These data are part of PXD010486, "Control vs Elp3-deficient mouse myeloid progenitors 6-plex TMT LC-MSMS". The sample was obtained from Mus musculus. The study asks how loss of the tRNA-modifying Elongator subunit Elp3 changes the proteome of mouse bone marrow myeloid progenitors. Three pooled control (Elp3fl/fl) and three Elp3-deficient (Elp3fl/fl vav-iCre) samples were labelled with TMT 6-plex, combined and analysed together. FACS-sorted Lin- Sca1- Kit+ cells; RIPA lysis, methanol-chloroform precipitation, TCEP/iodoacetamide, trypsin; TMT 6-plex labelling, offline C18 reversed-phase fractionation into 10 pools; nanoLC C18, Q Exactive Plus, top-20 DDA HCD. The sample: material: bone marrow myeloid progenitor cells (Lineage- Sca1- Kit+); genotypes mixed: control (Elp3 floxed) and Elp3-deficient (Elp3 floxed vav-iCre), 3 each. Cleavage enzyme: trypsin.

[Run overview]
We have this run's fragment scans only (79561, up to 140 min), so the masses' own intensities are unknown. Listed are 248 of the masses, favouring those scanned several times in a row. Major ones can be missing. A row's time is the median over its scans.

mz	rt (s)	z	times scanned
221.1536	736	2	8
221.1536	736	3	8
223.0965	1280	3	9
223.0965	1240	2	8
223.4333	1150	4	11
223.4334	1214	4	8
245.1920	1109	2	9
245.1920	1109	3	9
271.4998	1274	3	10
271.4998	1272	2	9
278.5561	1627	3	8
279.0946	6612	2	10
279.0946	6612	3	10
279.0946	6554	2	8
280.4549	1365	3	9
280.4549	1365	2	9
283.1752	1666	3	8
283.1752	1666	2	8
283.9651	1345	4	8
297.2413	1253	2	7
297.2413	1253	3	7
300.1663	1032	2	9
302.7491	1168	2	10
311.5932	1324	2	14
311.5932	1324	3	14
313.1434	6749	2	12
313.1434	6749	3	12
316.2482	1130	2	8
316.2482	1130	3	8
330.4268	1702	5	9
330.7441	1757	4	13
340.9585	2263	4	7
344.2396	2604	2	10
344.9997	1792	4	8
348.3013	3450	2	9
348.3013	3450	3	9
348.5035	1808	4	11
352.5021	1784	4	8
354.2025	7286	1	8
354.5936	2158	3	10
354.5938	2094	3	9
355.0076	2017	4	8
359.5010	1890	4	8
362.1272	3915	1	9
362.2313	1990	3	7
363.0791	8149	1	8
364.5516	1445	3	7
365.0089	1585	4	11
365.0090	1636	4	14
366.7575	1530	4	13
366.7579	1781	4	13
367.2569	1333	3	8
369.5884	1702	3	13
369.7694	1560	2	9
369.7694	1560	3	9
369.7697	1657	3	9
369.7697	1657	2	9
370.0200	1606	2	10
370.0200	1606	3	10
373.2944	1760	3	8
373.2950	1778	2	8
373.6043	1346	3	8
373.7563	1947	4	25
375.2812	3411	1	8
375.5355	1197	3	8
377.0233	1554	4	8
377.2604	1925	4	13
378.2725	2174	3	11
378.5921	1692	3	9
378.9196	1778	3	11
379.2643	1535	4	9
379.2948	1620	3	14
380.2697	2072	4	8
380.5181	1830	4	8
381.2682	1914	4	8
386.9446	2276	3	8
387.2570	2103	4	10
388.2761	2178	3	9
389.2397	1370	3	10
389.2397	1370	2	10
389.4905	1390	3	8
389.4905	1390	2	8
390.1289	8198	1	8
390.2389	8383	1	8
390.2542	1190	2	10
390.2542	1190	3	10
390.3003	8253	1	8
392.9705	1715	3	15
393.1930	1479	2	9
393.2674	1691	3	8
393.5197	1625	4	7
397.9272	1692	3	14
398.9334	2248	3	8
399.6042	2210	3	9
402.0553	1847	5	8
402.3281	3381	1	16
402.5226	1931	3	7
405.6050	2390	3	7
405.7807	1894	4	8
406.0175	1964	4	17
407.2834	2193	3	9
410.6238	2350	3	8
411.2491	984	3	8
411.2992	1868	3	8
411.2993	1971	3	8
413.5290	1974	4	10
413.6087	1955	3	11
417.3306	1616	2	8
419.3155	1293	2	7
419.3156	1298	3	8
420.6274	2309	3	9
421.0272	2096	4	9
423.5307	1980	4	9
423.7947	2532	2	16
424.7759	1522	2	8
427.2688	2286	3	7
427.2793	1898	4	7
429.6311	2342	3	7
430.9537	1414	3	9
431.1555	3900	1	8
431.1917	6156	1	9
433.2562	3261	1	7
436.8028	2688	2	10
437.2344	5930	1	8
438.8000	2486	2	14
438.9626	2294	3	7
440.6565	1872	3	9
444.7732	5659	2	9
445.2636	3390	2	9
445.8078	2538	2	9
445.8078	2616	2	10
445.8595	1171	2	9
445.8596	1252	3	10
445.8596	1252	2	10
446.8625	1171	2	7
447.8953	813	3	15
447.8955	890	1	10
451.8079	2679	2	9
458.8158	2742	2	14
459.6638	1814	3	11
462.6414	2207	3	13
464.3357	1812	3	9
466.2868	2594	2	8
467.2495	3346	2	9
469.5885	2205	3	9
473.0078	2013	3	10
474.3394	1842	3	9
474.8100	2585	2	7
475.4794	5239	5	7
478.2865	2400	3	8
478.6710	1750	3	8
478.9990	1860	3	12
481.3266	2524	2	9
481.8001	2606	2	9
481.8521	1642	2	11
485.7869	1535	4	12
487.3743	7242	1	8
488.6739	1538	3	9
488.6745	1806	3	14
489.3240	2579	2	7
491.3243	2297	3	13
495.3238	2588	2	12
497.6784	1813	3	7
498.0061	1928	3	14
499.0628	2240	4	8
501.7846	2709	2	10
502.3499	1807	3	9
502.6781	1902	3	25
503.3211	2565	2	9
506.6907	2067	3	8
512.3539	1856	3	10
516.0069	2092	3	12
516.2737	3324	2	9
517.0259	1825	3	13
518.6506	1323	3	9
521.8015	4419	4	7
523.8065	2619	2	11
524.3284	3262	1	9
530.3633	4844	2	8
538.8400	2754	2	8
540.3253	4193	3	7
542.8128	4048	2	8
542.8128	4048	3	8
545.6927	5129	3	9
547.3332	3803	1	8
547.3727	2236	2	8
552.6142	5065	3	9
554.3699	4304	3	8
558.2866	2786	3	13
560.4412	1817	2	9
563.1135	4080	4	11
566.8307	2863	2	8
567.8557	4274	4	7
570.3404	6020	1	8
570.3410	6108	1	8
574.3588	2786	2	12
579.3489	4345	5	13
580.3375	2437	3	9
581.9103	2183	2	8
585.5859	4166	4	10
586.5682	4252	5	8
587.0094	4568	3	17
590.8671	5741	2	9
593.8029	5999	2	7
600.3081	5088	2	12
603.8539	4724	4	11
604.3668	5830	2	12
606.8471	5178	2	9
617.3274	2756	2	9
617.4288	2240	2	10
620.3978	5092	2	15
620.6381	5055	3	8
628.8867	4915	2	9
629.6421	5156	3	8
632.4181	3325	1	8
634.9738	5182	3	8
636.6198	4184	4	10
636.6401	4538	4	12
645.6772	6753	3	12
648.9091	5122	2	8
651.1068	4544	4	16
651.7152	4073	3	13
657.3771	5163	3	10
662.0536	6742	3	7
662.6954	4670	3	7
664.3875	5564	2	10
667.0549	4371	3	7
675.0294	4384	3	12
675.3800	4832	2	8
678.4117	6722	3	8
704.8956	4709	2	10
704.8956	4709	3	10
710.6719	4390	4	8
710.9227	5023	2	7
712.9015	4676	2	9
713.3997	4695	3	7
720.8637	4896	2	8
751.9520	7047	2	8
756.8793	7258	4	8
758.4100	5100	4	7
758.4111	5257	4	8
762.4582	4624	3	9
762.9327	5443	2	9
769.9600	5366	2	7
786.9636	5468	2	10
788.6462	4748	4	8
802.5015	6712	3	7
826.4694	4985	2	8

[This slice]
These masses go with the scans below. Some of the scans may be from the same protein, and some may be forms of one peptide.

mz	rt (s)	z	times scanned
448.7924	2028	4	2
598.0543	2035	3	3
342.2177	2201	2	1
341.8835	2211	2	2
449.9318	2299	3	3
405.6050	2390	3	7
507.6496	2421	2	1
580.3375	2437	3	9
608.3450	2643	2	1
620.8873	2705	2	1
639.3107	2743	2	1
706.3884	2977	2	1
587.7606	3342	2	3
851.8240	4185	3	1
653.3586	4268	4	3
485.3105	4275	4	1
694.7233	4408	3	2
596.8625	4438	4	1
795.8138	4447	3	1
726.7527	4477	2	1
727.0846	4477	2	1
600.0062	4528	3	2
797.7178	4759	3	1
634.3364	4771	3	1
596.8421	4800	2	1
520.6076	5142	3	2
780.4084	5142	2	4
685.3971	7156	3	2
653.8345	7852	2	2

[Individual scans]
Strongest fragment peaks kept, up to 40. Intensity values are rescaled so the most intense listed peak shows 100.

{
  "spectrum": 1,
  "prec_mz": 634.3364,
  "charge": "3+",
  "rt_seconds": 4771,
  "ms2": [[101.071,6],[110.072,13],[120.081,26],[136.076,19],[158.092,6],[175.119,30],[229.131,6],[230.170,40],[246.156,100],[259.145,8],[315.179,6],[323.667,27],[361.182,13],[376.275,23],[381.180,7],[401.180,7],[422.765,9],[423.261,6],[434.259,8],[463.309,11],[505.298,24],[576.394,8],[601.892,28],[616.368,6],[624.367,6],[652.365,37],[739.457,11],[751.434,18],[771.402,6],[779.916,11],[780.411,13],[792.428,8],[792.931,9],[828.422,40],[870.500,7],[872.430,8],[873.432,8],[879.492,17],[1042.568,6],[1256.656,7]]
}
Identified fragments: 175.12 -> y1 +R, 246.16 -> y2 +A, 361.18 -> y3 +N[Deamidated], 259.15 -> y4²⁺ +R, 323.67 -> y5²⁺ +E, 434.26 -> b2 +[TMT6plex]-GF, 505.30 -> b3 +A, 652.37 -> b4 +F, 751.43 -> b5 +V, 879.49 -> b6 +Q, 828.42 -> b12²⁺, 158.09 -> y1-NH3, 229.13 -> y2-NH3, 624.37 -> a4, 401.18 -> internal ERN[Deamidated], 101.07 -> Q immonium, 120.08 -> F immonium, 136.08 -> Y immonium, 230.17 -> tag ion
Sequence: [TMT6plex]-GFAFVQYVNERN[Deamidated]AR, high, 99%
Protein: Heterogeneous nuclear ribonucleoproteins C1/C2 (Hnrnpc, Q9Z204)

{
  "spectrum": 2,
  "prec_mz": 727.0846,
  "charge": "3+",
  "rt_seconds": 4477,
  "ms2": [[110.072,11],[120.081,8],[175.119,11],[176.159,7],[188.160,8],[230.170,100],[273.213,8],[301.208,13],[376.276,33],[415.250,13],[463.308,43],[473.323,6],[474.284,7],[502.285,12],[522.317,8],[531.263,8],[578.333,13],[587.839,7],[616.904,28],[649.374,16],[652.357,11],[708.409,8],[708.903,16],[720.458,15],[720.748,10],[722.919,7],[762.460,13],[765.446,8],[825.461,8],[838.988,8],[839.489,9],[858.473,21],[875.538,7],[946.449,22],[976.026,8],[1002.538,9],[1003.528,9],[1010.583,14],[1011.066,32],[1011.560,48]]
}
Identified fragments: 376.28 -> y1 +K[TMT6plex], 463.31 -> y2 +S, 578.33 -> y3 +D, 649.37 -> y4 +A, 762.46 -> y5 +L, 875.54 -> y6 +L, 616.90 -> y7²⁺ +K[TMT6plex], 838.99 -> y11²⁺, 301.21 -> b1 +[TMT6plex]-A, 415.25 -> b2 +N, 502.29 -> b3 +S, 946.45 -> b7, 652.36 -> b8²⁺ +K[TMT6plex], 708.90 -> b9²⁺ +L, 765.45 -> b10²⁺ +L, 858.47 -> b12²⁺ +AD, 273.21 -> a1, 474.28 -> a3, 720.75 -> prec-H2O³⁺, 230.17 -> tag ion, 839.49 -> y11²⁺ iso1
Sequence: [TMT6plex]-ANSPTMDK[TMT6plex]LLADSK[TMT6plex] at M+1, high, 99%
Protein: Formin-like protein 1 (Fmnl1, Q9JL26)

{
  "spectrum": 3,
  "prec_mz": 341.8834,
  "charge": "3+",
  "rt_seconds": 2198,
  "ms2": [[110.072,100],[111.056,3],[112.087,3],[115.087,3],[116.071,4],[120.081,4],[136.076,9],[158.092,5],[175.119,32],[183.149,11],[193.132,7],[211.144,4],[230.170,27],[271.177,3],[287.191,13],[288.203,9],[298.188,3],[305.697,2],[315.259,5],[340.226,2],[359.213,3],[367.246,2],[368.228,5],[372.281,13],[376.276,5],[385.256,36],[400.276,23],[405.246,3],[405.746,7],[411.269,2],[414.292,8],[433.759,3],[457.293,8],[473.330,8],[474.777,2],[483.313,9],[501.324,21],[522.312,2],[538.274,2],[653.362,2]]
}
Identified fragments: 175.12 -> y1 +R, 288.20 -> y2 +I, 385.26 -> y3 +P, 193.13 -> y3²⁺, 522.31 -> y4 +H, 287.19 -> b1 +[TMT6plex]-G, 400.28 -> b2 +L, 501.32 -> b3 +T, 158.09 -> y1-NH3, 271.18 -> y2-NH3, 367.25 -> y3-H2O, 483.31 -> b3-H2O, 359.21 -> b5-H2O²⁺, 372.28 -> a2, 473.33 -> a3, 183.15 -> internal PI-CO, 211.14 -> internal PI, 110.07 -> H immonium, 112.09 -> R-NH3 immonium, 230.17 -> tag ion
Sequence: [TMT6plex]-GLTHPIR at M+1, high, 99%
Protein: Glutathione S-transferase Mu 1 (Gstm1, P10649)

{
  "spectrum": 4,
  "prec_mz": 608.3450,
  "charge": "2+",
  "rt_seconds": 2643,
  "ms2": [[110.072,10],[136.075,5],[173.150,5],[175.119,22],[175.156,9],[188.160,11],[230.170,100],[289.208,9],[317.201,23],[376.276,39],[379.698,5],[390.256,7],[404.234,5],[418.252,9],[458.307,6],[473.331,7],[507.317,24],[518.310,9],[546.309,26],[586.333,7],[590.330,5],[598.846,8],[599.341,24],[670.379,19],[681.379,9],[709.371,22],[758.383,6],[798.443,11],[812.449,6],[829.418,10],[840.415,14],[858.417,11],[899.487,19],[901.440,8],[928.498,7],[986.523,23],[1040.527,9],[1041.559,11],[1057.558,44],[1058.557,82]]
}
Identified fragments: 175.12 -> y1 +R, 458.31 -> y4 +AVL, 812.45 -> y7 +PQE, 899.49 -> y8 +S, 317.20 -> b1 +[TMT6plex]-S, 404.23 -> b2 +S, 758.38 -> b5 +PQE, 829.42 -> b6 +A, 928.50 -> b7 +V, 1041.56 -> b8 +L, 289.21 -> a1, 599.34 -> prec-H2O²⁺, 230.17 -> tag ion
Sequence: [TMT6plex]-SSPQEAVLR, fairly high, 90%
Protein: Transmembrane 7 superfamily member 3 (Tm7sf3, Q9CRG1)

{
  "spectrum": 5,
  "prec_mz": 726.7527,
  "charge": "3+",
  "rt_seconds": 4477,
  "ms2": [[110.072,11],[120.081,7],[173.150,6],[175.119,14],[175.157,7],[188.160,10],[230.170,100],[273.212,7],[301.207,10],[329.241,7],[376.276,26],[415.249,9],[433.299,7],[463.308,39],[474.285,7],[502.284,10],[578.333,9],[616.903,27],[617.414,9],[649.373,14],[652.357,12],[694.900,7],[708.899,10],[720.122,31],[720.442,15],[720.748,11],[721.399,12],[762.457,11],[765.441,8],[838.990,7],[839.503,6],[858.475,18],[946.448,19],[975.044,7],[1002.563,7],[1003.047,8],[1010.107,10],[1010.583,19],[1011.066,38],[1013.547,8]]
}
Identified fragments: 376.28 -> y1 +K[TMT6plex], 463.31 -> y2 +S, 578.33 -> y3 +D, 649.37 -> y4 +A, 762.46 -> y5 +L, 616.90 -> y7²⁺ +K[TMT6plex]L, 838.99 -> y11²⁺, 301.21 -> b1 +[TMT6plex]-A, 415.25 -> b2 +N, 502.28 -> b3 +S, 946.45 -> b7, 652.36 -> b8²⁺ +K[TMT6plex], 708.90 -> b9²⁺ +L, 765.44 -> b10²⁺ +L, 858.48 -> b12²⁺ +AD, 273.21 -> a1, 474.29 -> a3, 720.75 -> prec-H2O³⁺, 230.17 -> tag ion
Sequence: [TMT6plex]-ANSPTMDK[TMT6plex]LLADSK[TMT6plex], high, 99%
Protein: Formin-like protein 1 (Fmnl1, Q9JL26)

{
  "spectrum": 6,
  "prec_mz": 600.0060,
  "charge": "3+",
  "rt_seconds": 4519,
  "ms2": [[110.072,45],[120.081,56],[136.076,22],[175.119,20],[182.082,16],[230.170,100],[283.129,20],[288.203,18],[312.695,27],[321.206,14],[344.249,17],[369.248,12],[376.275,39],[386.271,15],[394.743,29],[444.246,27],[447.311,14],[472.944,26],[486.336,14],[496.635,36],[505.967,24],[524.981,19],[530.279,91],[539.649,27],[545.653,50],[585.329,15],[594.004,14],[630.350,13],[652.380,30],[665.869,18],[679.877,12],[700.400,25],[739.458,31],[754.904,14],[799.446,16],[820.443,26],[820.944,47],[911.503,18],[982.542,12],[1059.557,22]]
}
Identified fragments: 182.08 -> y1 +Y, 283.13 -> y2 +T, 739.46 -> y4 +K[TMT6plex]V, 911.50 -> y6 +GD, 982.54 -> y7 +A, 386.27 -> b1 +[TMT6plex]-R, 1059.56 -> b7, 530.28 -> b7²⁺, 652.38 -> b3-NH3, 799.45 -> b4-NH3, 700.40 -> b8-NH3²⁺, 594.00 -> prec-H2O³⁺, 120.08 -> F immonium, 136.08 -> Y immonium, 230.17 -> tag ion
Sequence: [TMT6plex]-RPWFAGDK[TMT6plex]VTY, high, 99%
Protein: Glutathione S-transferase Mu 1 (Gstm1, P10649) (or a close relative)

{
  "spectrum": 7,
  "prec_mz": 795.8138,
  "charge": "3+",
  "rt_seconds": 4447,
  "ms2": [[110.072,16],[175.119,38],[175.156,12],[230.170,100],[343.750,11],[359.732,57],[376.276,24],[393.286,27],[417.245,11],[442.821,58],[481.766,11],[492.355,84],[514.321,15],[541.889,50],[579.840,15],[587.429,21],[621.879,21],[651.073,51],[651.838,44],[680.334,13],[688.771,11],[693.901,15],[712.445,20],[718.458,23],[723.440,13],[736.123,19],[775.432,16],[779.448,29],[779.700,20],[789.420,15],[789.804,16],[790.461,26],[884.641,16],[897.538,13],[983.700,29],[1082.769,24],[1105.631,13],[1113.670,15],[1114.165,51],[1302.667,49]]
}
Identified fragments: 175.12 -> y1 +R, 718.46 -> y3 +WK[TMT6plex], 359.73 -> y3²⁺, 417.25 -> y4²⁺ +D, 481.77 -> y5²⁺ +E, 1302.67 -> y8 +PNE, 651.84 -> y8²⁺, 587.43 -> b1 +[TMT6plex]-K[TMT6plex], 343.75 -> b2²⁺ +V, 393.29 -> b3²⁺ +V, 884.64 -> b4 +V, 442.82 -> b4²⁺, 983.70 -> b5 +V, 492.36 -> b5²⁺, 1082.77 -> b6 +V, 541.89 -> b6²⁺, 789.80 -> prec-NH3³⁺, 230.17 -> tag ion
Sequence: [TMT6plex]-K[TMT6plex]VVVVVPNEEDWK[TMT6plex]R at M+1, high, 99%
Protein: Heterogeneous nuclear ribonucleoprotein U-like protein 2 (Hnrnpul2, Q00PI9)

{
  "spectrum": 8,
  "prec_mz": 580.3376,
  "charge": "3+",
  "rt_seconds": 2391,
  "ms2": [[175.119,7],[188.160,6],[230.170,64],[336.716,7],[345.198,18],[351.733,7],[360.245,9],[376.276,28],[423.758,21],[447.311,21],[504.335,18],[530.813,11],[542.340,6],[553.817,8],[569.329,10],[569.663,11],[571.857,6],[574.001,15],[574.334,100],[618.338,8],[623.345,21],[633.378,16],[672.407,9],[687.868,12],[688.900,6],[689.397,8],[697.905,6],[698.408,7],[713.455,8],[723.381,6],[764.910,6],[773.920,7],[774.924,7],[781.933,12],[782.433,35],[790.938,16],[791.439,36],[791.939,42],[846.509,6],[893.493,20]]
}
Identified fragments: nothing assigned
Sequence: not identified

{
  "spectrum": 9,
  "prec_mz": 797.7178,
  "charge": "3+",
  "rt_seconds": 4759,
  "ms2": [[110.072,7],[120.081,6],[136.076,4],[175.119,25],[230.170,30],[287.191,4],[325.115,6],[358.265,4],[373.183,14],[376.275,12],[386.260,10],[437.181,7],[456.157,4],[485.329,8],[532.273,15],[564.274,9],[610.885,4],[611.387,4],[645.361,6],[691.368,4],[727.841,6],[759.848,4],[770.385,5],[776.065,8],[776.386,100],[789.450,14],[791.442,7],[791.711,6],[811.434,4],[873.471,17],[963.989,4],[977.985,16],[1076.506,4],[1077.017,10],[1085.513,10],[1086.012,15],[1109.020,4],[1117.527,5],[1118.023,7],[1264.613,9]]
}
Identified fragments: 175.12 -> y1 +R, 437.18 -> y3 +M[Oxidation]D, 564.27 -> y7²⁺, 759.85 -> y10²⁺ +EFD, 287.19 -> b1 +[TMT6plex]-G, 386.26 -> b2 +V, 485.33 -> b3 +V, 645.36 -> b4 +C[Carbamidomethyl], 873.47 -> b6 +ID, 1264.61 -> b9 +EFD, 811.43 -> b10²⁺ +K[TMT6plex], 977.99 -> b13²⁺ +MSD, 1109.02 -> b15²⁺ +M[Oxidation]D, 373.18 -> y3-CH4SO, 532.27 -> y7-CH4SO²⁺, 727.84 -> y10-CH4SO²⁺, 358.27 -> a2, 776.39 -> prec-CH4SO³⁺, 791.71 -> prec-H2O³⁺, 691.37 -> internal DK[TMT6plex]MS, 120.08 -> F immonium, 230.17 -> tag ion
Sequence: [TMT6plex]-GVVC[Carbamidomethyl]IDEFDK[TMT6plex]MSDM[Oxidation]DR, high, 98%
Protein: DNA replication licensing factor MCM3 (Mcm3, P25206)

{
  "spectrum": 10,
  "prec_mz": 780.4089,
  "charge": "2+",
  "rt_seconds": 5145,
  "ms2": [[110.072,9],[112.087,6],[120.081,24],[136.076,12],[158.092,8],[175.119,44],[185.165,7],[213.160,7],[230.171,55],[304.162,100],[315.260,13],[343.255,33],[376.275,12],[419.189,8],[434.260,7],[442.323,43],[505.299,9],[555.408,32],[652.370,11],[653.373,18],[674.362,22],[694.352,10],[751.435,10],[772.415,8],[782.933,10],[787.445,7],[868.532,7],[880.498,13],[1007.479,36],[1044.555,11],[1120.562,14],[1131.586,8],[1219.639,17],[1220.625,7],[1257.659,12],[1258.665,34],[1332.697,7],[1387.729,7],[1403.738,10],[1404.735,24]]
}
Against scan 1, this peptide measures about 341.18 Da lighter. The peaks in common include scan 1's b2, b3, b4, b5 and y1.
Identified fragments: 175.12 -> y1 +R, 304.16 -> y2 +E, 419.19 -> y3 +N[Deamidated], 434.26 -> b2 +[TMT6plex]-GF, 505.30 -> b3 +A, 652.37 -> b4 +F, 751.44 -> b5 +V, 158.09 -> y1-NH3, 112.09 -> R-NH3 immonium, 120.08 -> F immonium, 136.08 -> Y immonium, 230.17 -> tag ion
Sequence: [TMT6plex]-GFAFVQYVN[Deamidated]ER, high, 99%
Protein: Heterogeneous nuclear ribonucleoproteins C1/C2 (Hnrnpc, Q9Z204)

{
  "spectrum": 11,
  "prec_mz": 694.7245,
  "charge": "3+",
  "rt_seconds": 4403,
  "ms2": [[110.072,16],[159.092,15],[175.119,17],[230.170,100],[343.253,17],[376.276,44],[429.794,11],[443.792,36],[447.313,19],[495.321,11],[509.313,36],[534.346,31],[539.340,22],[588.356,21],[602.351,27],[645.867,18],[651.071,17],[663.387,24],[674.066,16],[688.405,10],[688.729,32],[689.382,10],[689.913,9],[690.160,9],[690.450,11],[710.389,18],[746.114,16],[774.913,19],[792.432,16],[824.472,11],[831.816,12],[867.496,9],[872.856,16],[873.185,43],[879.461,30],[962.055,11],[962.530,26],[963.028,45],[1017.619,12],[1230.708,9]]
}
Identified fragments: 376.28 -> y1 +K[TMT6plex], 447.31 -> y2 +A, 534.35 -> y3 +S, 663.39 -> y4 +Q[Deamidated], 792.43 -> y5 +E, 879.46 -> y6 +S, 443.79 -> b4²⁺, 1017.62 -> b5 +M, 509.31 -> b5²⁺, 602.35 -> b6²⁺ +W, 645.87 -> b7²⁺ +S, 710.39 -> b8²⁺ +E, 774.91 -> b9²⁺ +Q[Deamidated], 159.09 -> W immonium, 230.17 -> tag ion
Sequence: [TMT6plex]-K[TMT6plex]LGEMWSEQ[Deamidated]SAK[TMT6plex], high, 99%
Protein: High mobility group protein B2 (Hmgb2, P30681)

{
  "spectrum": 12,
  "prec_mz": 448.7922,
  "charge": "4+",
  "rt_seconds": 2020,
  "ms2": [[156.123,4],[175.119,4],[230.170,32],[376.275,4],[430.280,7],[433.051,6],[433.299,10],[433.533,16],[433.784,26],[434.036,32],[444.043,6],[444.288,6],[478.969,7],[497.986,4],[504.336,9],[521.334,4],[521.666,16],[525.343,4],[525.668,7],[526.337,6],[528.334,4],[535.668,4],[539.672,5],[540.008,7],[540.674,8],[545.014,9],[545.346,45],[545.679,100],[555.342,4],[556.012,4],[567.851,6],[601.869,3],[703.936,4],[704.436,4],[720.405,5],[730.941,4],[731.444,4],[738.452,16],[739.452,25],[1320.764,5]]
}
Identified fragments: 376.28 -> y1 +K[TMT6plex], 433.30 -> y2 +G, 504.34 -> y3 +A, 720.41 -> y5 +SE, 567.85 -> y7²⁺ +GK[TMT6plex], 497.99 -> y8³⁺ +K[TMT6plex], 430.28 -> b6³⁺, 444.29 -> prec-H2O⁴⁺, 230.17 -> tag ion
Sequence: [TMT6plex]-AK[TMT6plex]GK[TMT6plex]SEAGK[TMT6plex], fairly high, 90%
Protein: High mobility group protein B2 (Hmgb2, P30681)

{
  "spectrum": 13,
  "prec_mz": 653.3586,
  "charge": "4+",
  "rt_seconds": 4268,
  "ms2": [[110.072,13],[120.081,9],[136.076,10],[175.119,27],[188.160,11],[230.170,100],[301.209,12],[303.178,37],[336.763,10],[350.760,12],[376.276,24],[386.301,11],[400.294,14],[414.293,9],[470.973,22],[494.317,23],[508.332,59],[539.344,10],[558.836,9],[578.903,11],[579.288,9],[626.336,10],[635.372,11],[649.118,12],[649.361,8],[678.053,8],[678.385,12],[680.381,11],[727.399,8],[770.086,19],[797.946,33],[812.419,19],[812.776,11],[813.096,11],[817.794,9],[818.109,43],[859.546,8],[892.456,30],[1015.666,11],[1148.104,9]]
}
Identified fragments: 175.12 -> y1 +R, 303.18 -> y2 +Q, 579.29 -> y4 +FE, 626.34 -> y7²⁺ +WK[TMT6plex]E, 301.21 -> b1 +[TMT6plex]-A, 414.29 -> b2 +I, 494.32 -> b5²⁺ +TK[TMT6plex]D, 558.84 -> b6²⁺ +E, 680.38 -> b8²⁺ +NE, 678.05 -> b11³⁺ +WK[TMT6plex]E, 770.09 -> b13³⁺ +FE, 812.78 -> b14³⁺ +Q, 386.30 -> a2, 120.08 -> F immonium, 230.17 -> tag ion, 678.39 -> b11³⁺ iso1
Sequence: [TMT6plex]-AITK[TMT6plex]DENEWK[TMT6plex]EFEQR, high, 99%
Protein: Protein CDV3 (Cdv3, Q4VAA2)

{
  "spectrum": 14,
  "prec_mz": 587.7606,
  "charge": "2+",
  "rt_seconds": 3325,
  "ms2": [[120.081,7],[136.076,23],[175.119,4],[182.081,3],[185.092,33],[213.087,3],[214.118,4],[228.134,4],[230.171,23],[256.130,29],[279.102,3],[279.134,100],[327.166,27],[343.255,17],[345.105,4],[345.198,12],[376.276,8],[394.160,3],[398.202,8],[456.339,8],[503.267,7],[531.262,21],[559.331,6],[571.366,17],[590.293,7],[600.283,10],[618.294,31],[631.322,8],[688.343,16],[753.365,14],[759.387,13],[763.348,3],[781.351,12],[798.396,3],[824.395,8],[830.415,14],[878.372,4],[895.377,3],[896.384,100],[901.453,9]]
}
Identified fragments: 182.08 -> y1 +Y, 279.13 -> y2 +P, 394.16 -> y3 +D, 345.20 -> b1 +[TMT6plex]-D, 531.26 -> b3 +GE, 618.29 -> b4 +S, 781.35 -> b5 +Y, 896.38 -> b6 +D, 600.28 -> b4-H2O, 763.35 -> b5-H2O, 878.37 -> b6-H2O, 503.27 -> a3, 753.37 -> a5, 185.09 -> internal DP-CO, 213.09 -> internal DP, 136.08 -> Y immonium, 230.17 -> tag ion
Sequence: [TMT6plex]-DGESYDPY, high, 99%
Protein: DNA replication licensing factor MCM3 (Mcm3, P25206)

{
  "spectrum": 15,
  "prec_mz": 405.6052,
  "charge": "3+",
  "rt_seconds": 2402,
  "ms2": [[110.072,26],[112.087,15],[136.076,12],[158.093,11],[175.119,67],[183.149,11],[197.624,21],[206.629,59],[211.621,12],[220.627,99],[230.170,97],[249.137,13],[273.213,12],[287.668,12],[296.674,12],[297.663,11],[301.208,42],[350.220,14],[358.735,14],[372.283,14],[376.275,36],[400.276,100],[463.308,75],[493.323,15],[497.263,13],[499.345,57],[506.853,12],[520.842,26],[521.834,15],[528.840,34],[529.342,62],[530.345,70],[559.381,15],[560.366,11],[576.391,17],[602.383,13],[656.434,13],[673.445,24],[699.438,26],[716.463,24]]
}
Identified fragments: 175.12 -> y1 +R, 716.46 -> y4 +PSK[TMT6plex], 358.74 -> y4²⁺, 301.21 -> b1 +[TMT6plex]-A, 400.28 -> b2 +V, 499.35 -> b3 +V, 158.09 -> y1-NH3, 602.38 -> y3-NH3, 699.44 -> y4-NH3, 350.22 -> y4-NH3²⁺, 273.21 -> a1, 372.28 -> a2, 112.09 -> R-NH3 immonium, 230.17 -> tag ion
Sequence: [TMT6plex]-AVVPSK[TMT6plex]R, fairly high, 95%
Protein: Heterogeneous nuclear ribonucleoproteins C1/C2 (Hnrnpc, Q9Z204)

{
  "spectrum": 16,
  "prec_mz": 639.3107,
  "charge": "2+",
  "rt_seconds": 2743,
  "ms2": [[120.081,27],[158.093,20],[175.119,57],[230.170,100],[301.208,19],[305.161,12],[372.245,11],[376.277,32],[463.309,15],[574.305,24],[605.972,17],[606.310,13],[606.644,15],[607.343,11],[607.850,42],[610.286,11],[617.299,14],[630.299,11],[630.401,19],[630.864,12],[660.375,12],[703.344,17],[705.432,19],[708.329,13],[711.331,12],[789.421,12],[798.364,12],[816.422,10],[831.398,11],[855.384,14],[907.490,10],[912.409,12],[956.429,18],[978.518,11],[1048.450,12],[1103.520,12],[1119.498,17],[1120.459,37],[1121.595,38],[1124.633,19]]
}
Identified fragments: 175.12 -> y1 +R, 831.40 -> y7, 610.29 -> b3 +[TMT6plex]-GC[Carbamidomethyl]Y, 711.33 -> b4 +T, 798.36 -> b5 +S, 855.38 -> b6 +G, 956.43 -> b7 +T, 158.09 -> y1-NH3, 305.16 -> y2-NH3, 630.30 -> prec-H2O²⁺, 120.08 -> F immonium, 230.17 -> tag ion
Sequence: [TMT6plex]-GC[Carbamidomethyl]YTSGTFR, high, 99%
Protein: DNA replication licensing factor MCM3 (Mcm3, P25206)
Apparently also in the isolation window: [TMT6plex]-AASDELSK[TMT6plex] [z=2] - 372.25 -> b2, 376.28 -> y1, 463.31 -> y2, 574.31 -> b4, 703.34 -> b5, 705.43 -> y4, 907.49 -> y6

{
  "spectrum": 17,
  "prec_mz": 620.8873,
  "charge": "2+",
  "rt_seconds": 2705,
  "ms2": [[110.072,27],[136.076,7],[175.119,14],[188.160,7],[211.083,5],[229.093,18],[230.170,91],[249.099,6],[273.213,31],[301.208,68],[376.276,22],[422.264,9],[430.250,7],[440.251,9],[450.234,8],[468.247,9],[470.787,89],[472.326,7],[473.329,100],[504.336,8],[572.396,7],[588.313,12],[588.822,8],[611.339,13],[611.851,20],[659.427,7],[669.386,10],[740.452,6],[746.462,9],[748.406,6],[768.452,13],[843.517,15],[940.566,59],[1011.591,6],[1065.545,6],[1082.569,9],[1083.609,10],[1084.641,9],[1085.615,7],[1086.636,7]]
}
Identified fragments: 376.28 -> y1 +K[TMT6plex], 473.33 -> y2 +P, 572.40 -> y3 +V, 659.43 -> y4 +S, 746.46 -> y5 +S, 843.52 -> y6 +P, 422.26 -> y6²⁺, 940.57 -> y7 +P, 470.79 -> y7²⁺, 301.21 -> b1 +[TMT6plex]-A, 669.39 -> b5, 768.45 -> b6 +V, 273.21 -> a1, 740.45 -> a6, 468.25 -> internal PPSSV, 230.17 -> tag ion
Sequence: [TMT6plex]-APPSSVPK[TMT6plex], high, 99%
Protein: Formin-like protein 1 (Fmnl1, Q9JL26)

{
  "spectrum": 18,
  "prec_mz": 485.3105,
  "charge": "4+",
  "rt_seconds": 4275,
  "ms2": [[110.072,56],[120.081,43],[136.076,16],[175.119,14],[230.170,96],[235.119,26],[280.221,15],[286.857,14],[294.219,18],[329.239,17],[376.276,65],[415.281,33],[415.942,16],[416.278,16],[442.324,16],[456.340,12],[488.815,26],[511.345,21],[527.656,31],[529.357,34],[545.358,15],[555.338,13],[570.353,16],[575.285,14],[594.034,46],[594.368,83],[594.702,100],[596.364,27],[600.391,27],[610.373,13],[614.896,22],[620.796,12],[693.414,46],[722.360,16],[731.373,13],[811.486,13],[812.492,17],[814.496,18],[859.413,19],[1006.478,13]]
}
Identified fragments: 376.28 -> y1 +K[TMT6plex], 596.36 -> y3 +GY, 693.41 -> y4 +P, 555.34 -> y7²⁺ +FLR, 294.22 -> b1²⁺ +[TMT6plex]-K[TMT6plex], 415.28 -> b3²⁺ +IE, 488.82 -> b4²⁺ +F, 545.36 -> b5²⁺ +L, 415.94 -> b6³⁺ +R, 614.90 -> b6-NH3²⁺, 120.08 -> F immonium, 136.08 -> Y immonium, 230.17 -> tag ion, 416.28 -> b6³⁺ iso1
Sequence: [TMT6plex]-K[TMT6plex]IEFLRPGYK[TMT6plex], high, 99%
Protein: Small subunit processome component 20 homolog (Utp20, Q5XG71)

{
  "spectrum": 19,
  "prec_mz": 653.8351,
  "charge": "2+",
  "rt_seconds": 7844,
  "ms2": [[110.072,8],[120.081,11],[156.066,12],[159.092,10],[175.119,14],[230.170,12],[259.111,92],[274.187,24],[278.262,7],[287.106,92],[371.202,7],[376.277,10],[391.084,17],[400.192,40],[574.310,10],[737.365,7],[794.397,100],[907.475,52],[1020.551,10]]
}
Identified fragments: 175.12 -> y1 +R, 274.19 -> y2 +V, 574.31 -> y4 +WN, 737.37 -> y5 +Y, 794.40 -> y6 +G, 907.48 -> y7 +L, 1020.55 -> y8 +I, 287.11 -> b2 +[Acetyl]-PM[Oxidation], 400.19 -> b3 +I, 371.20 -> y3-NH3, 259.11 -> a2, 159.09 -> W immonium
Sequence: [Acetyl]-PM[Oxidation]ILGYWNVR, high, 98%
Protein: Glutathione S-transferase Mu 1 (Gstm1, P10649)

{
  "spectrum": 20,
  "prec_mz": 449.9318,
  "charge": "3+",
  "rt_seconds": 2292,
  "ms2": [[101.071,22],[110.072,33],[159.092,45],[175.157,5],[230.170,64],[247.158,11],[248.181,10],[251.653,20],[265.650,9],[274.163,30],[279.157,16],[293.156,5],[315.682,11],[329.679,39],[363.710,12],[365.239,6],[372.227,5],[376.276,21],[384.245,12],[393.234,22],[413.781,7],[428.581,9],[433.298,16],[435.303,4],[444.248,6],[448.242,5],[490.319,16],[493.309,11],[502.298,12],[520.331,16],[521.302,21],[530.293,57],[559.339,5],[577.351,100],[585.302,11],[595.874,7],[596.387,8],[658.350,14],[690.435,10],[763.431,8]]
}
Identified fragments: 376.28 -> y1 +K[TMT6plex], 433.30 -> y2 +G, 520.33 -> y3 +S, 577.35 -> y4 +G, 690.44 -> y5 +I, 393.23 -> b1 +[TMT6plex]-Y, 530.29 -> b2 +H, 265.65 -> b2²⁺, 658.35 -> b3 +Q, 329.68 -> b3²⁺, 559.34 -> y4-H2O, 365.24 -> a1, 502.30 -> a2, 101.07 -> Q immonium, 110.07 -> H immonium, 230.17 -> tag ion
Sequence: [TMT6plex]-YHQIGSGK[TMT6plex], high, 99%
Protein: Heterogeneous nuclear ribonucleoprotein D-like (Hnrnpdl, Q9Z130)

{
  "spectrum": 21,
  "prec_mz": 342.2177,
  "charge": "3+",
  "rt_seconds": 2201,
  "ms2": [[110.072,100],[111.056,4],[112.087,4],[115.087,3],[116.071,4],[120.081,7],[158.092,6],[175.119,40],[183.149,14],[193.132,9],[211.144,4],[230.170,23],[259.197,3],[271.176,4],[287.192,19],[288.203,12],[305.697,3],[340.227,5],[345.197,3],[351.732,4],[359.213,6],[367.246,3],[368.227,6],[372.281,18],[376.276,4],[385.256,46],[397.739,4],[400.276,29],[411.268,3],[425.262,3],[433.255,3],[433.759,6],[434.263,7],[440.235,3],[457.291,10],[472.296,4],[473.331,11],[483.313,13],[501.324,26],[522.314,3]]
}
Identified fragments: 175.12 -> y1 +R, 288.20 -> y2 +I, 385.26 -> y3 +P, 193.13 -> y3²⁺, 522.31 -> y4 +H, 287.19 -> b1 +[TMT6plex]-G, 400.28 -> b2 +L, 501.32 -> b3 +T, 158.09 -> y1-NH3, 271.18 -> y2-NH3, 367.25 -> y3-H2O, 483.31 -> b3-H2O, 359.21 -> b5-H2O²⁺, 259.20 -> a1, 372.28 -> a2, 473.33 -> a3, 183.15 -> internal PI-CO, 211.14 -> internal PI, 110.07 -> H immonium, 112.09 -> R-NH3 immonium, 230.17 -> tag ion
Sequence: [TMT6plex]-GLTHPIR at M+2, high, 99%
Protein: Glutathione S-transferase Mu 1 (Gstm1, P10649)

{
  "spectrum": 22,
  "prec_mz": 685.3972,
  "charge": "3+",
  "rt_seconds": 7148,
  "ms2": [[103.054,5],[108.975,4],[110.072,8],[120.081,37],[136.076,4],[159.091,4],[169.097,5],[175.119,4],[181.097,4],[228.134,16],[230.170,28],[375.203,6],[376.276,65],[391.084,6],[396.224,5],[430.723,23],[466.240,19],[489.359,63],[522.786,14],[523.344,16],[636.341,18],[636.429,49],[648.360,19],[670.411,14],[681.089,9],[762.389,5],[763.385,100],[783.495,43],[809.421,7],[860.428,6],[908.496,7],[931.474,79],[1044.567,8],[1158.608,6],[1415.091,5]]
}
Identified fragments: 376.28 -> y1 +K[TMT6plex], 489.36 -> y2 +L, 636.43 -> y3 +F, 783.50 -> y4 +F, 648.36 -> b4, 763.39 -> b5 +D, 860.43 -> b6 +P, 931.47 -> b7 +A, 1044.57 -> b8 +I, 1158.61 -> b9 +N, 169.10 -> internal PA, 228.13 -> internal IN, 375.20 -> internal NLF, 396.22 -> internal PAIN, 120.08 -> F immonium, 230.17 -> tag ion
Sequence: [TMT6plex]-STMVDPAINLFFLK[TMT6plex], high, 99%
Protein: Pre-mRNA-splicing regulator WTAP (Wtap, Q9ER69)

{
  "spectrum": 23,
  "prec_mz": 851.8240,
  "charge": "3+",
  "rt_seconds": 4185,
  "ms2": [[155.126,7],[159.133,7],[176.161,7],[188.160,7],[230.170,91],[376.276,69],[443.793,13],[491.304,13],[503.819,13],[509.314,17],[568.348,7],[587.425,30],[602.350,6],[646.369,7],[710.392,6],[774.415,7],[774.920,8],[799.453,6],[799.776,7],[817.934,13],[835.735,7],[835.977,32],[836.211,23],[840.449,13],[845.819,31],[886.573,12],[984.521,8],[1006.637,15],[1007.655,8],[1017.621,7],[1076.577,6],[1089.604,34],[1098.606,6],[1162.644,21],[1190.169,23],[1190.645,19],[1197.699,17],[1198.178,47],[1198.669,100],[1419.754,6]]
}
Against scan 11, the neutral mass is about 471.30 Da heavier. Recurring here: scan 11's b4²⁺, b5, b5²⁺, b6²⁺, b8²⁺ and y1.
Identified fragments: 376.28 -> y1 +K[TMT6plex], 491.30 -> y2 +D, 1006.64 -> y5 +SAK[TMT6plex], 503.82 -> y5²⁺, 587.43 -> b1 +[TMT6plex]-K[TMT6plex], 886.57 -> b4 +LGE, 443.79 -> b4²⁺, 1017.62 -> b5 +M, 509.31 -> b5²⁺, 602.35 -> b6²⁺ +W, 1419.75 -> b8 +SE, 710.39 -> b8²⁺, 774.42 -> b9²⁺ +Q, 817.93 -> b10²⁺ +S, 1089.60 -> b13²⁺ +AK[TMT6plex]D, 845.82 -> prec-H2O³⁺, 230.17 -> tag ion, 774.92 -> b9²⁺ iso1
Sequence: [TMT6plex]-K[TMT6plex]LGEMWSEQSAK[TMT6plex]DK[TMT6plex], high, 99%
Protein: High mobility group protein B2 (Hmgb2, P30681)

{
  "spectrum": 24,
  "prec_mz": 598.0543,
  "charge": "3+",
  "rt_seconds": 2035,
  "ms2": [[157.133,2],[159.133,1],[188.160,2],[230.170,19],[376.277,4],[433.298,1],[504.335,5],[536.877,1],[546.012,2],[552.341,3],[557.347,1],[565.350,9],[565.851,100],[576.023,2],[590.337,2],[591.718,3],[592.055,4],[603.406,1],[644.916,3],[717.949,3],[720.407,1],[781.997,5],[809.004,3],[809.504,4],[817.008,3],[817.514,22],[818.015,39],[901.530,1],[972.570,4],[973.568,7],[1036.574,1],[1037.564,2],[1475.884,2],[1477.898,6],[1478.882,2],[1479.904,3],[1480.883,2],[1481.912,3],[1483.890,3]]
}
Same neutral mass as scan 12, at another charge and at about the same time. The peaks in common include that scan's y1, y2, y3 and y5.
Identified fragments: 376.28 -> y1 +K[TMT6plex], 433.30 -> y2 +G, 504.34 -> y3 +A, 720.41 -> y5 +SE, 536.88 -> b4²⁺, 644.92 -> b6²⁺ +SE, 592.06 -> prec-H2O³⁺, 230.17 -> tag ion
Sequence: [TMT6plex]-AK[TMT6plex]GK[TMT6plex]SEAGK[TMT6plex], fairly high, 90%
Protein: High mobility group protein B2 (Hmgb2, P30681)

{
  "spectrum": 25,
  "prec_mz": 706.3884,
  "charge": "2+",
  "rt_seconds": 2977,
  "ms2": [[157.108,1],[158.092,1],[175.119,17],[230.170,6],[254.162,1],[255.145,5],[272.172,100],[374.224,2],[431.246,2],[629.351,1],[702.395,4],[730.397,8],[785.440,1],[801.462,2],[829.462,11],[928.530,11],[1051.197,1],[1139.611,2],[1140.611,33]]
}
Identified fragments: 175.12 -> y1 +R, 272.17 -> y2 +P, 374.22 -> b2 +[TMT6plex]-SG, 431.25 -> b3 +G, 629.35 -> b5 +PT, 730.40 -> b6 +T, 829.46 -> b7 +V, 928.53 -> b8 +V, 1140.61 -> b10 +PD, 157.11 -> y1-H2O, 158.09 -> y1-NH3, 254.16 -> y2-H2O, 255.15 -> y2-NH3, 702.40 -> a6, 801.46 -> a7, 230.17 -> tag ion
Sequence: [TMT6plex]-SGGPTTVVPDPR, high, 99%
Protein: Dedicator of cytokinesis protein 8 (Dock8, Q8C147)

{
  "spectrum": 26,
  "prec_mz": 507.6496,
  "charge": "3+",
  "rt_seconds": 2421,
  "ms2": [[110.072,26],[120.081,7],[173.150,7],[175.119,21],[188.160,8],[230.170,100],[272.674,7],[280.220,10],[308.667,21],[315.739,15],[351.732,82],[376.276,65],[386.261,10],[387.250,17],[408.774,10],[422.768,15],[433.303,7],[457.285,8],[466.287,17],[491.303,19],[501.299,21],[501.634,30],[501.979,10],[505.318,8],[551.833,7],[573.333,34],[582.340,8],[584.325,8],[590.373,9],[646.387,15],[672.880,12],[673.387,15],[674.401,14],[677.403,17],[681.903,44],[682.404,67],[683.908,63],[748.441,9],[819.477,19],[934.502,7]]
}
Identified fragments: 376.28 -> y1 +K[TMT6plex], 491.30 -> y2 +D, 590.37 -> y3 +V, 677.40 -> y4 +S, 748.44 -> y5 +A, 819.48 -> y6 +A, 934.50 -> y7 +D, 351.73 -> b2²⁺ +[TMT6plex]-K[TMT6plex]D, 387.25 -> b3²⁺ +A, 422.77 -> b4²⁺ +A, 466.29 -> b5²⁺ +S, 573.33 -> b7²⁺ +VD, 230.17 -> tag ion
Sequence: [TMT6plex]-K[TMT6plex]DAASVDK[TMT6plex], fairly high, 90%
Protein: Heterogeneous nuclear ribonucleoprotein D-like (Hnrnpdl, Q9Z130)

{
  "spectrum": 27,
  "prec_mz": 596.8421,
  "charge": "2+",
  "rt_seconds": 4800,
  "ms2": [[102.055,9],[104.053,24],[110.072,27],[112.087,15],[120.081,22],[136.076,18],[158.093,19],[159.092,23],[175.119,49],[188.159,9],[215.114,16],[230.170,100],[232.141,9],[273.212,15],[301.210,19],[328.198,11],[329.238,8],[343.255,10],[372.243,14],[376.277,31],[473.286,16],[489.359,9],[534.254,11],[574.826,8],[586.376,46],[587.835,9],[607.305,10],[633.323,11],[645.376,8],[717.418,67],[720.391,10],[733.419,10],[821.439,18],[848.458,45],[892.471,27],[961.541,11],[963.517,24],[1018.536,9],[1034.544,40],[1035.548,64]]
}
Identified fragments: 175.12 -> y1 +R, 232.14 -> y2 +G, 607.31 -> y5 +MML, 720.39 -> y6 +L, 821.44 -> y7 +T, 892.47 -> y8 +A, 301.21 -> b1 +[TMT6plex]-A, 372.24 -> b2 +A, 586.38 -> b4 +TL, 717.42 -> b5 +M, 848.46 -> b6 +M, 961.54 -> b7 +L, 158.09 -> y1-NH3, 215.11 -> y2-NH3, 328.20 -> y3-NH3, 273.21 -> a1, 587.84 -> prec-H2O²⁺, 104.05 -> M immonium, 112.09 -> R-NH3 immonium, 230.17 -> tag ion
Sequence: [TMT6plex]-AATLMMLGR, high, 99%
Protein: DnaJ homolog subfamily C member 7 (Dnajc7, Q9QYI3)

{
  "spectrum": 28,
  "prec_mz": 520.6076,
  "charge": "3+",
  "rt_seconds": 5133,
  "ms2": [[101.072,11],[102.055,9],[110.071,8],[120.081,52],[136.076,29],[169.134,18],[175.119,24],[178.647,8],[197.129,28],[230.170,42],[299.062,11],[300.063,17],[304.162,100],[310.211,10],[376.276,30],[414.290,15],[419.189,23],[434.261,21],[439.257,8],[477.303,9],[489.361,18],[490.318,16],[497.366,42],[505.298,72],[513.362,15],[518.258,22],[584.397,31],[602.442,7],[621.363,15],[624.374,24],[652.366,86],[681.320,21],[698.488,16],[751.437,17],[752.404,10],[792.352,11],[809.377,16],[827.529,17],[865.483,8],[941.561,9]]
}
The same neutral mass as scan 10, in a different charge state and at about the same time. Recurring here: that scan's b2, b3, b4, b5, y1, y2 and y3.
Identified fragments: 175.12 -> y1 +R, 304.16 -> y2 +E, 419.19 -> y3 +N[Deamidated], 518.26 -> y4 +V, 681.32 -> y5 +Y, 809.38 -> y6 +Q, 434.26 -> b2 +[TMT6plex]-GF, 505.30 -> b3 +A, 652.37 -> b4 +F, 751.44 -> b5 +V, 792.35 -> y6-NH3, 477.30 -> a3, 624.37 -> a4, 101.07 -> Q immonium, 102.06 -> E immonium, 120.08 -> F immonium, 136.08 -> Y immonium, 230.17 -> tag ion
Sequence: [TMT6plex]-GFAFVQYVN[Deamidated]ER, high, 99%
Protein: Heterogeneous nuclear ribonucleoproteins C1/C2 (Hnrnpc, Q9Z204)

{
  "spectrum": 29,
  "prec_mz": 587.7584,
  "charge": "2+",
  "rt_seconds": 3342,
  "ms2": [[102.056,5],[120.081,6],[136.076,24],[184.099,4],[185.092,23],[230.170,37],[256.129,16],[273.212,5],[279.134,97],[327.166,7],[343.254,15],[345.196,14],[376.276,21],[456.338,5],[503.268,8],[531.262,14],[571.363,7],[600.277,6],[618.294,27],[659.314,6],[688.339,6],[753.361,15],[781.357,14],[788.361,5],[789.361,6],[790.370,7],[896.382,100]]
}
The same precursor as scan 14 and at about the same time. Shared peaks include scan 14's b1, b3, b4, b5, b6 and y2.
Identified fragments: 279.13 -> y2 +PY, 345.20 -> b1 +[TMT6plex]-D, 531.26 -> b3 +GE, 618.29 -> b4 +S, 781.36 -> b5 +Y, 896.38 -> b6 +D, 600.28 -> b4-H2O, 503.27 -> a3, 753.36 -> a5, 102.06 -> E immonium, 136.08 -> Y immonium, 230.17 -> tag ion
Sequence: [TMT6plex]-DGESYDPY, high, 98%
Protein: DNA replication licensing factor MCM3 (Mcm3, P25206)

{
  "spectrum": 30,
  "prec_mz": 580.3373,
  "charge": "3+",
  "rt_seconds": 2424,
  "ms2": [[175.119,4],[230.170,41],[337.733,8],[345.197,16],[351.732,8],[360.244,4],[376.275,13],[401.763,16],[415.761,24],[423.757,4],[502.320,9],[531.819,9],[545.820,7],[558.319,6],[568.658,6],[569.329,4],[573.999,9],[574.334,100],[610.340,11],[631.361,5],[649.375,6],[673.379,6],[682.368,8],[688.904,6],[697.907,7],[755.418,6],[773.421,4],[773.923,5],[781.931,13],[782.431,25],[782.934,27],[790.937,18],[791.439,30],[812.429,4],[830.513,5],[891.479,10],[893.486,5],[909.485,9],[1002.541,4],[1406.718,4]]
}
Identified fragments: nothing assigned
Sequence: unassigned

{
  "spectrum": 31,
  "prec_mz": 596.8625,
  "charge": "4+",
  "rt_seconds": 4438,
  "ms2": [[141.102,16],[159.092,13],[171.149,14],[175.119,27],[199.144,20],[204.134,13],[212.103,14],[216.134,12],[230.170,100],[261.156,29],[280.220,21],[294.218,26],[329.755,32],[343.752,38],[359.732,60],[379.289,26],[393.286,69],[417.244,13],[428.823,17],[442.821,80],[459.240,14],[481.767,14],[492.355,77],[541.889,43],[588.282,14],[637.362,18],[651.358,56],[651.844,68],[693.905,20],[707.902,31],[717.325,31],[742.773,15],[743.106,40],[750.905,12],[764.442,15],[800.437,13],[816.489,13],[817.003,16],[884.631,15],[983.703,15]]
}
Identified fragments: 175.12 -> y1 +R, 359.73 -> y3²⁺ +WK[TMT6plex], 417.24 -> y4²⁺ +D, 481.77 -> y5²⁺ +E, 750.91 -> y10²⁺, 800.44 -> y11²⁺ +V, 294.22 -> b1²⁺ +[TMT6plex]-K[TMT6plex], 343.75 -> b2²⁺ +V, 393.29 -> b3²⁺ +V, 884.63 -> b4 +V, 442.82 -> b4²⁺, 983.70 -> b5 +V, 492.36 -> b5²⁺, 541.89 -> b6²⁺ +V, 171.15 -> internal VV-CO, 199.14 -> internal VV, 212.10 -> internal PN, 159.09 -> W immonium, 230.17 -> tag ion
Sequence: [TMT6plex]-K[TMT6plex]VVVVVPNEEDWK[TMT6plex]R, high, 99%
Protein: Heterogeneous nuclear ribonucleoprotein U-like protein 2 (Hnrnpul2, Q00PI9)

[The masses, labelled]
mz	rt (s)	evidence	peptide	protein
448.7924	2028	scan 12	[TMT6plex]-AK[TMT6plex]GK[TMT6plex]SEAGK[TMT6plex]	Hmgb2
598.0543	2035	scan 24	[TMT6plex]-AK[TMT6plex]GK[TMT6plex]SEAGK[TMT6plex]	Hmgb2
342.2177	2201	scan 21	[TMT6plex]-GLTHPIR at M+2	Gstm1
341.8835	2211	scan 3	[TMT6plex]-GLTHPIR at M+1	Gstm1
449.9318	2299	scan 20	[TMT6plex]-YHQIGSGK[TMT6plex]	Hnrnpdl
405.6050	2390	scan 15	[TMT6plex]-AVVPSK[TMT6plex]R	Hnrnpc
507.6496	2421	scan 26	[TMT6plex]-K[TMT6plex]DAASVDK[TMT6plex]	Hnrnpdl
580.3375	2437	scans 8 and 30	not assigned	-
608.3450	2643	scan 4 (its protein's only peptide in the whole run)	[TMT6plex]-SSPQEAVLR	Tm7sf3 (rests on one peptide)
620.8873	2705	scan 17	[TMT6plex]-APPSSVPK[TMT6plex]	Fmnl1
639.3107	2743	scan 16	[TMT6plex]-GC[Carbamidomethyl]YTSGTFR	Mcm3
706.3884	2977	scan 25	[TMT6plex]-SGGPTTVVPDPR	Dock8
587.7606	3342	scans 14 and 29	[TMT6plex]-DGESYDPY	Mcm3
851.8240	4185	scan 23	[TMT6plex]-K[TMT6plex]LGEMWSEQSAK[TMT6plex]DK[TMT6plex]	Hmgb2
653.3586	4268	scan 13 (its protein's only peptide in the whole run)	[TMT6plex]-AITK[TMT6plex]DENEWK[TMT6plex]EFEQR	Cdv3 (rests on one peptide)
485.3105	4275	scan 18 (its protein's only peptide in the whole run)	[TMT6plex]-K[TMT6plex]IEFLRPGYK[TMT6plex]	Utp20 (rests on one peptide)
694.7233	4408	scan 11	[TMT6plex]-K[TMT6plex]LGEMWSEQ[Deamidated]SAK[TMT6plex]	Hmgb2
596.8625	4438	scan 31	[TMT6plex]-K[TMT6plex]VVVVVPNEEDWK[TMT6plex]R	Hnrnpul2
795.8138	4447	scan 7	[TMT6plex]-K[TMT6plex]VVVVVPNEEDWK[TMT6plex]R at M+1	Hnrnpul2
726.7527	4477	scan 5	[TMT6plex]-ANSPTMDK[TMT6plex]LLADSK[TMT6plex]	Fmnl1
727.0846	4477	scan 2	[TMT6plex]-ANSPTMDK[TMT6plex]LLADSK[TMT6plex] at M+1	Fmnl1
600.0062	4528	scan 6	[TMT6plex]-RPWFAGDK[TMT6plex]VTY	Gstm1 (or a close relative)
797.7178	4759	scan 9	[TMT6plex]-GVVC[Carbamidomethyl]IDEFDK[TMT6plex]MSDM[Oxidation]DR	Mcm3
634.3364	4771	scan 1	[TMT6plex]-GFAFVQYVNERN[Deamidated]AR	Hnrnpc
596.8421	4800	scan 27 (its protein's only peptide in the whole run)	[TMT6plex]-AATLMMLGR	Dnajc7 (rests on one peptide)
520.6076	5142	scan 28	[TMT6plex]-GFAFVQYVN[Deamidated]ER	Hnrnpc
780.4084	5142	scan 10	[TMT6plex]-GFAFVQYVN[Deamidated]ER	Hnrnpc
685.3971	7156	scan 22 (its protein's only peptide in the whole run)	[TMT6plex]-STMVDPAINLFFLK[TMT6plex]	Wtap (rests on one peptide)
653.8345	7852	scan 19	[Acetyl]-PM[Oxidation]ILGYWNVR	Gstm1

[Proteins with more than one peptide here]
- Scans 1, 10, 15 and 28: 3 peptides of Heterogeneous nuclear ribonucleoproteins C1/C2 (Hnrnpc, Q9Z204). These scans cover residues 51-64 and 152-158 of its 313 residues.
- Scans 2, 5 and 17: 2 peptides of Formin-like protein 1 (Fmnl1, Q9JL26). These scans cover residues 191-198 and 943-956 of its 1094 residues.
- Scans 3, 6, 19 and 21: 3 peptides of Glutathione S-transferase Mu 1 (Gstm1, P10649). These scans cover residues 2-18 and 145-155 of its 218 residues. 1 of the peptides could also come from a close relative.
- Scans 9, 14, 16 and 29: 3 peptides of DNA replication licensing factor MCM3 (Mcm3, P25206). These scans cover residues 249-257, 404-419 and 698-705 of its 812 residues.
- Scans 11, 12, 23 and 24: 3 peptides of High mobility group protein B2 (Hmgb2, P30681). These scans cover residues 128-141 and 164-172 of its 210 residues.
- Scans 20 and 26: 2 peptides of Heterogeneous nuclear ribonucleoprotein D-like (Hnrnpdl, Q9Z130). These scans cover residues 78-85 and 176-183 of its 301 residues.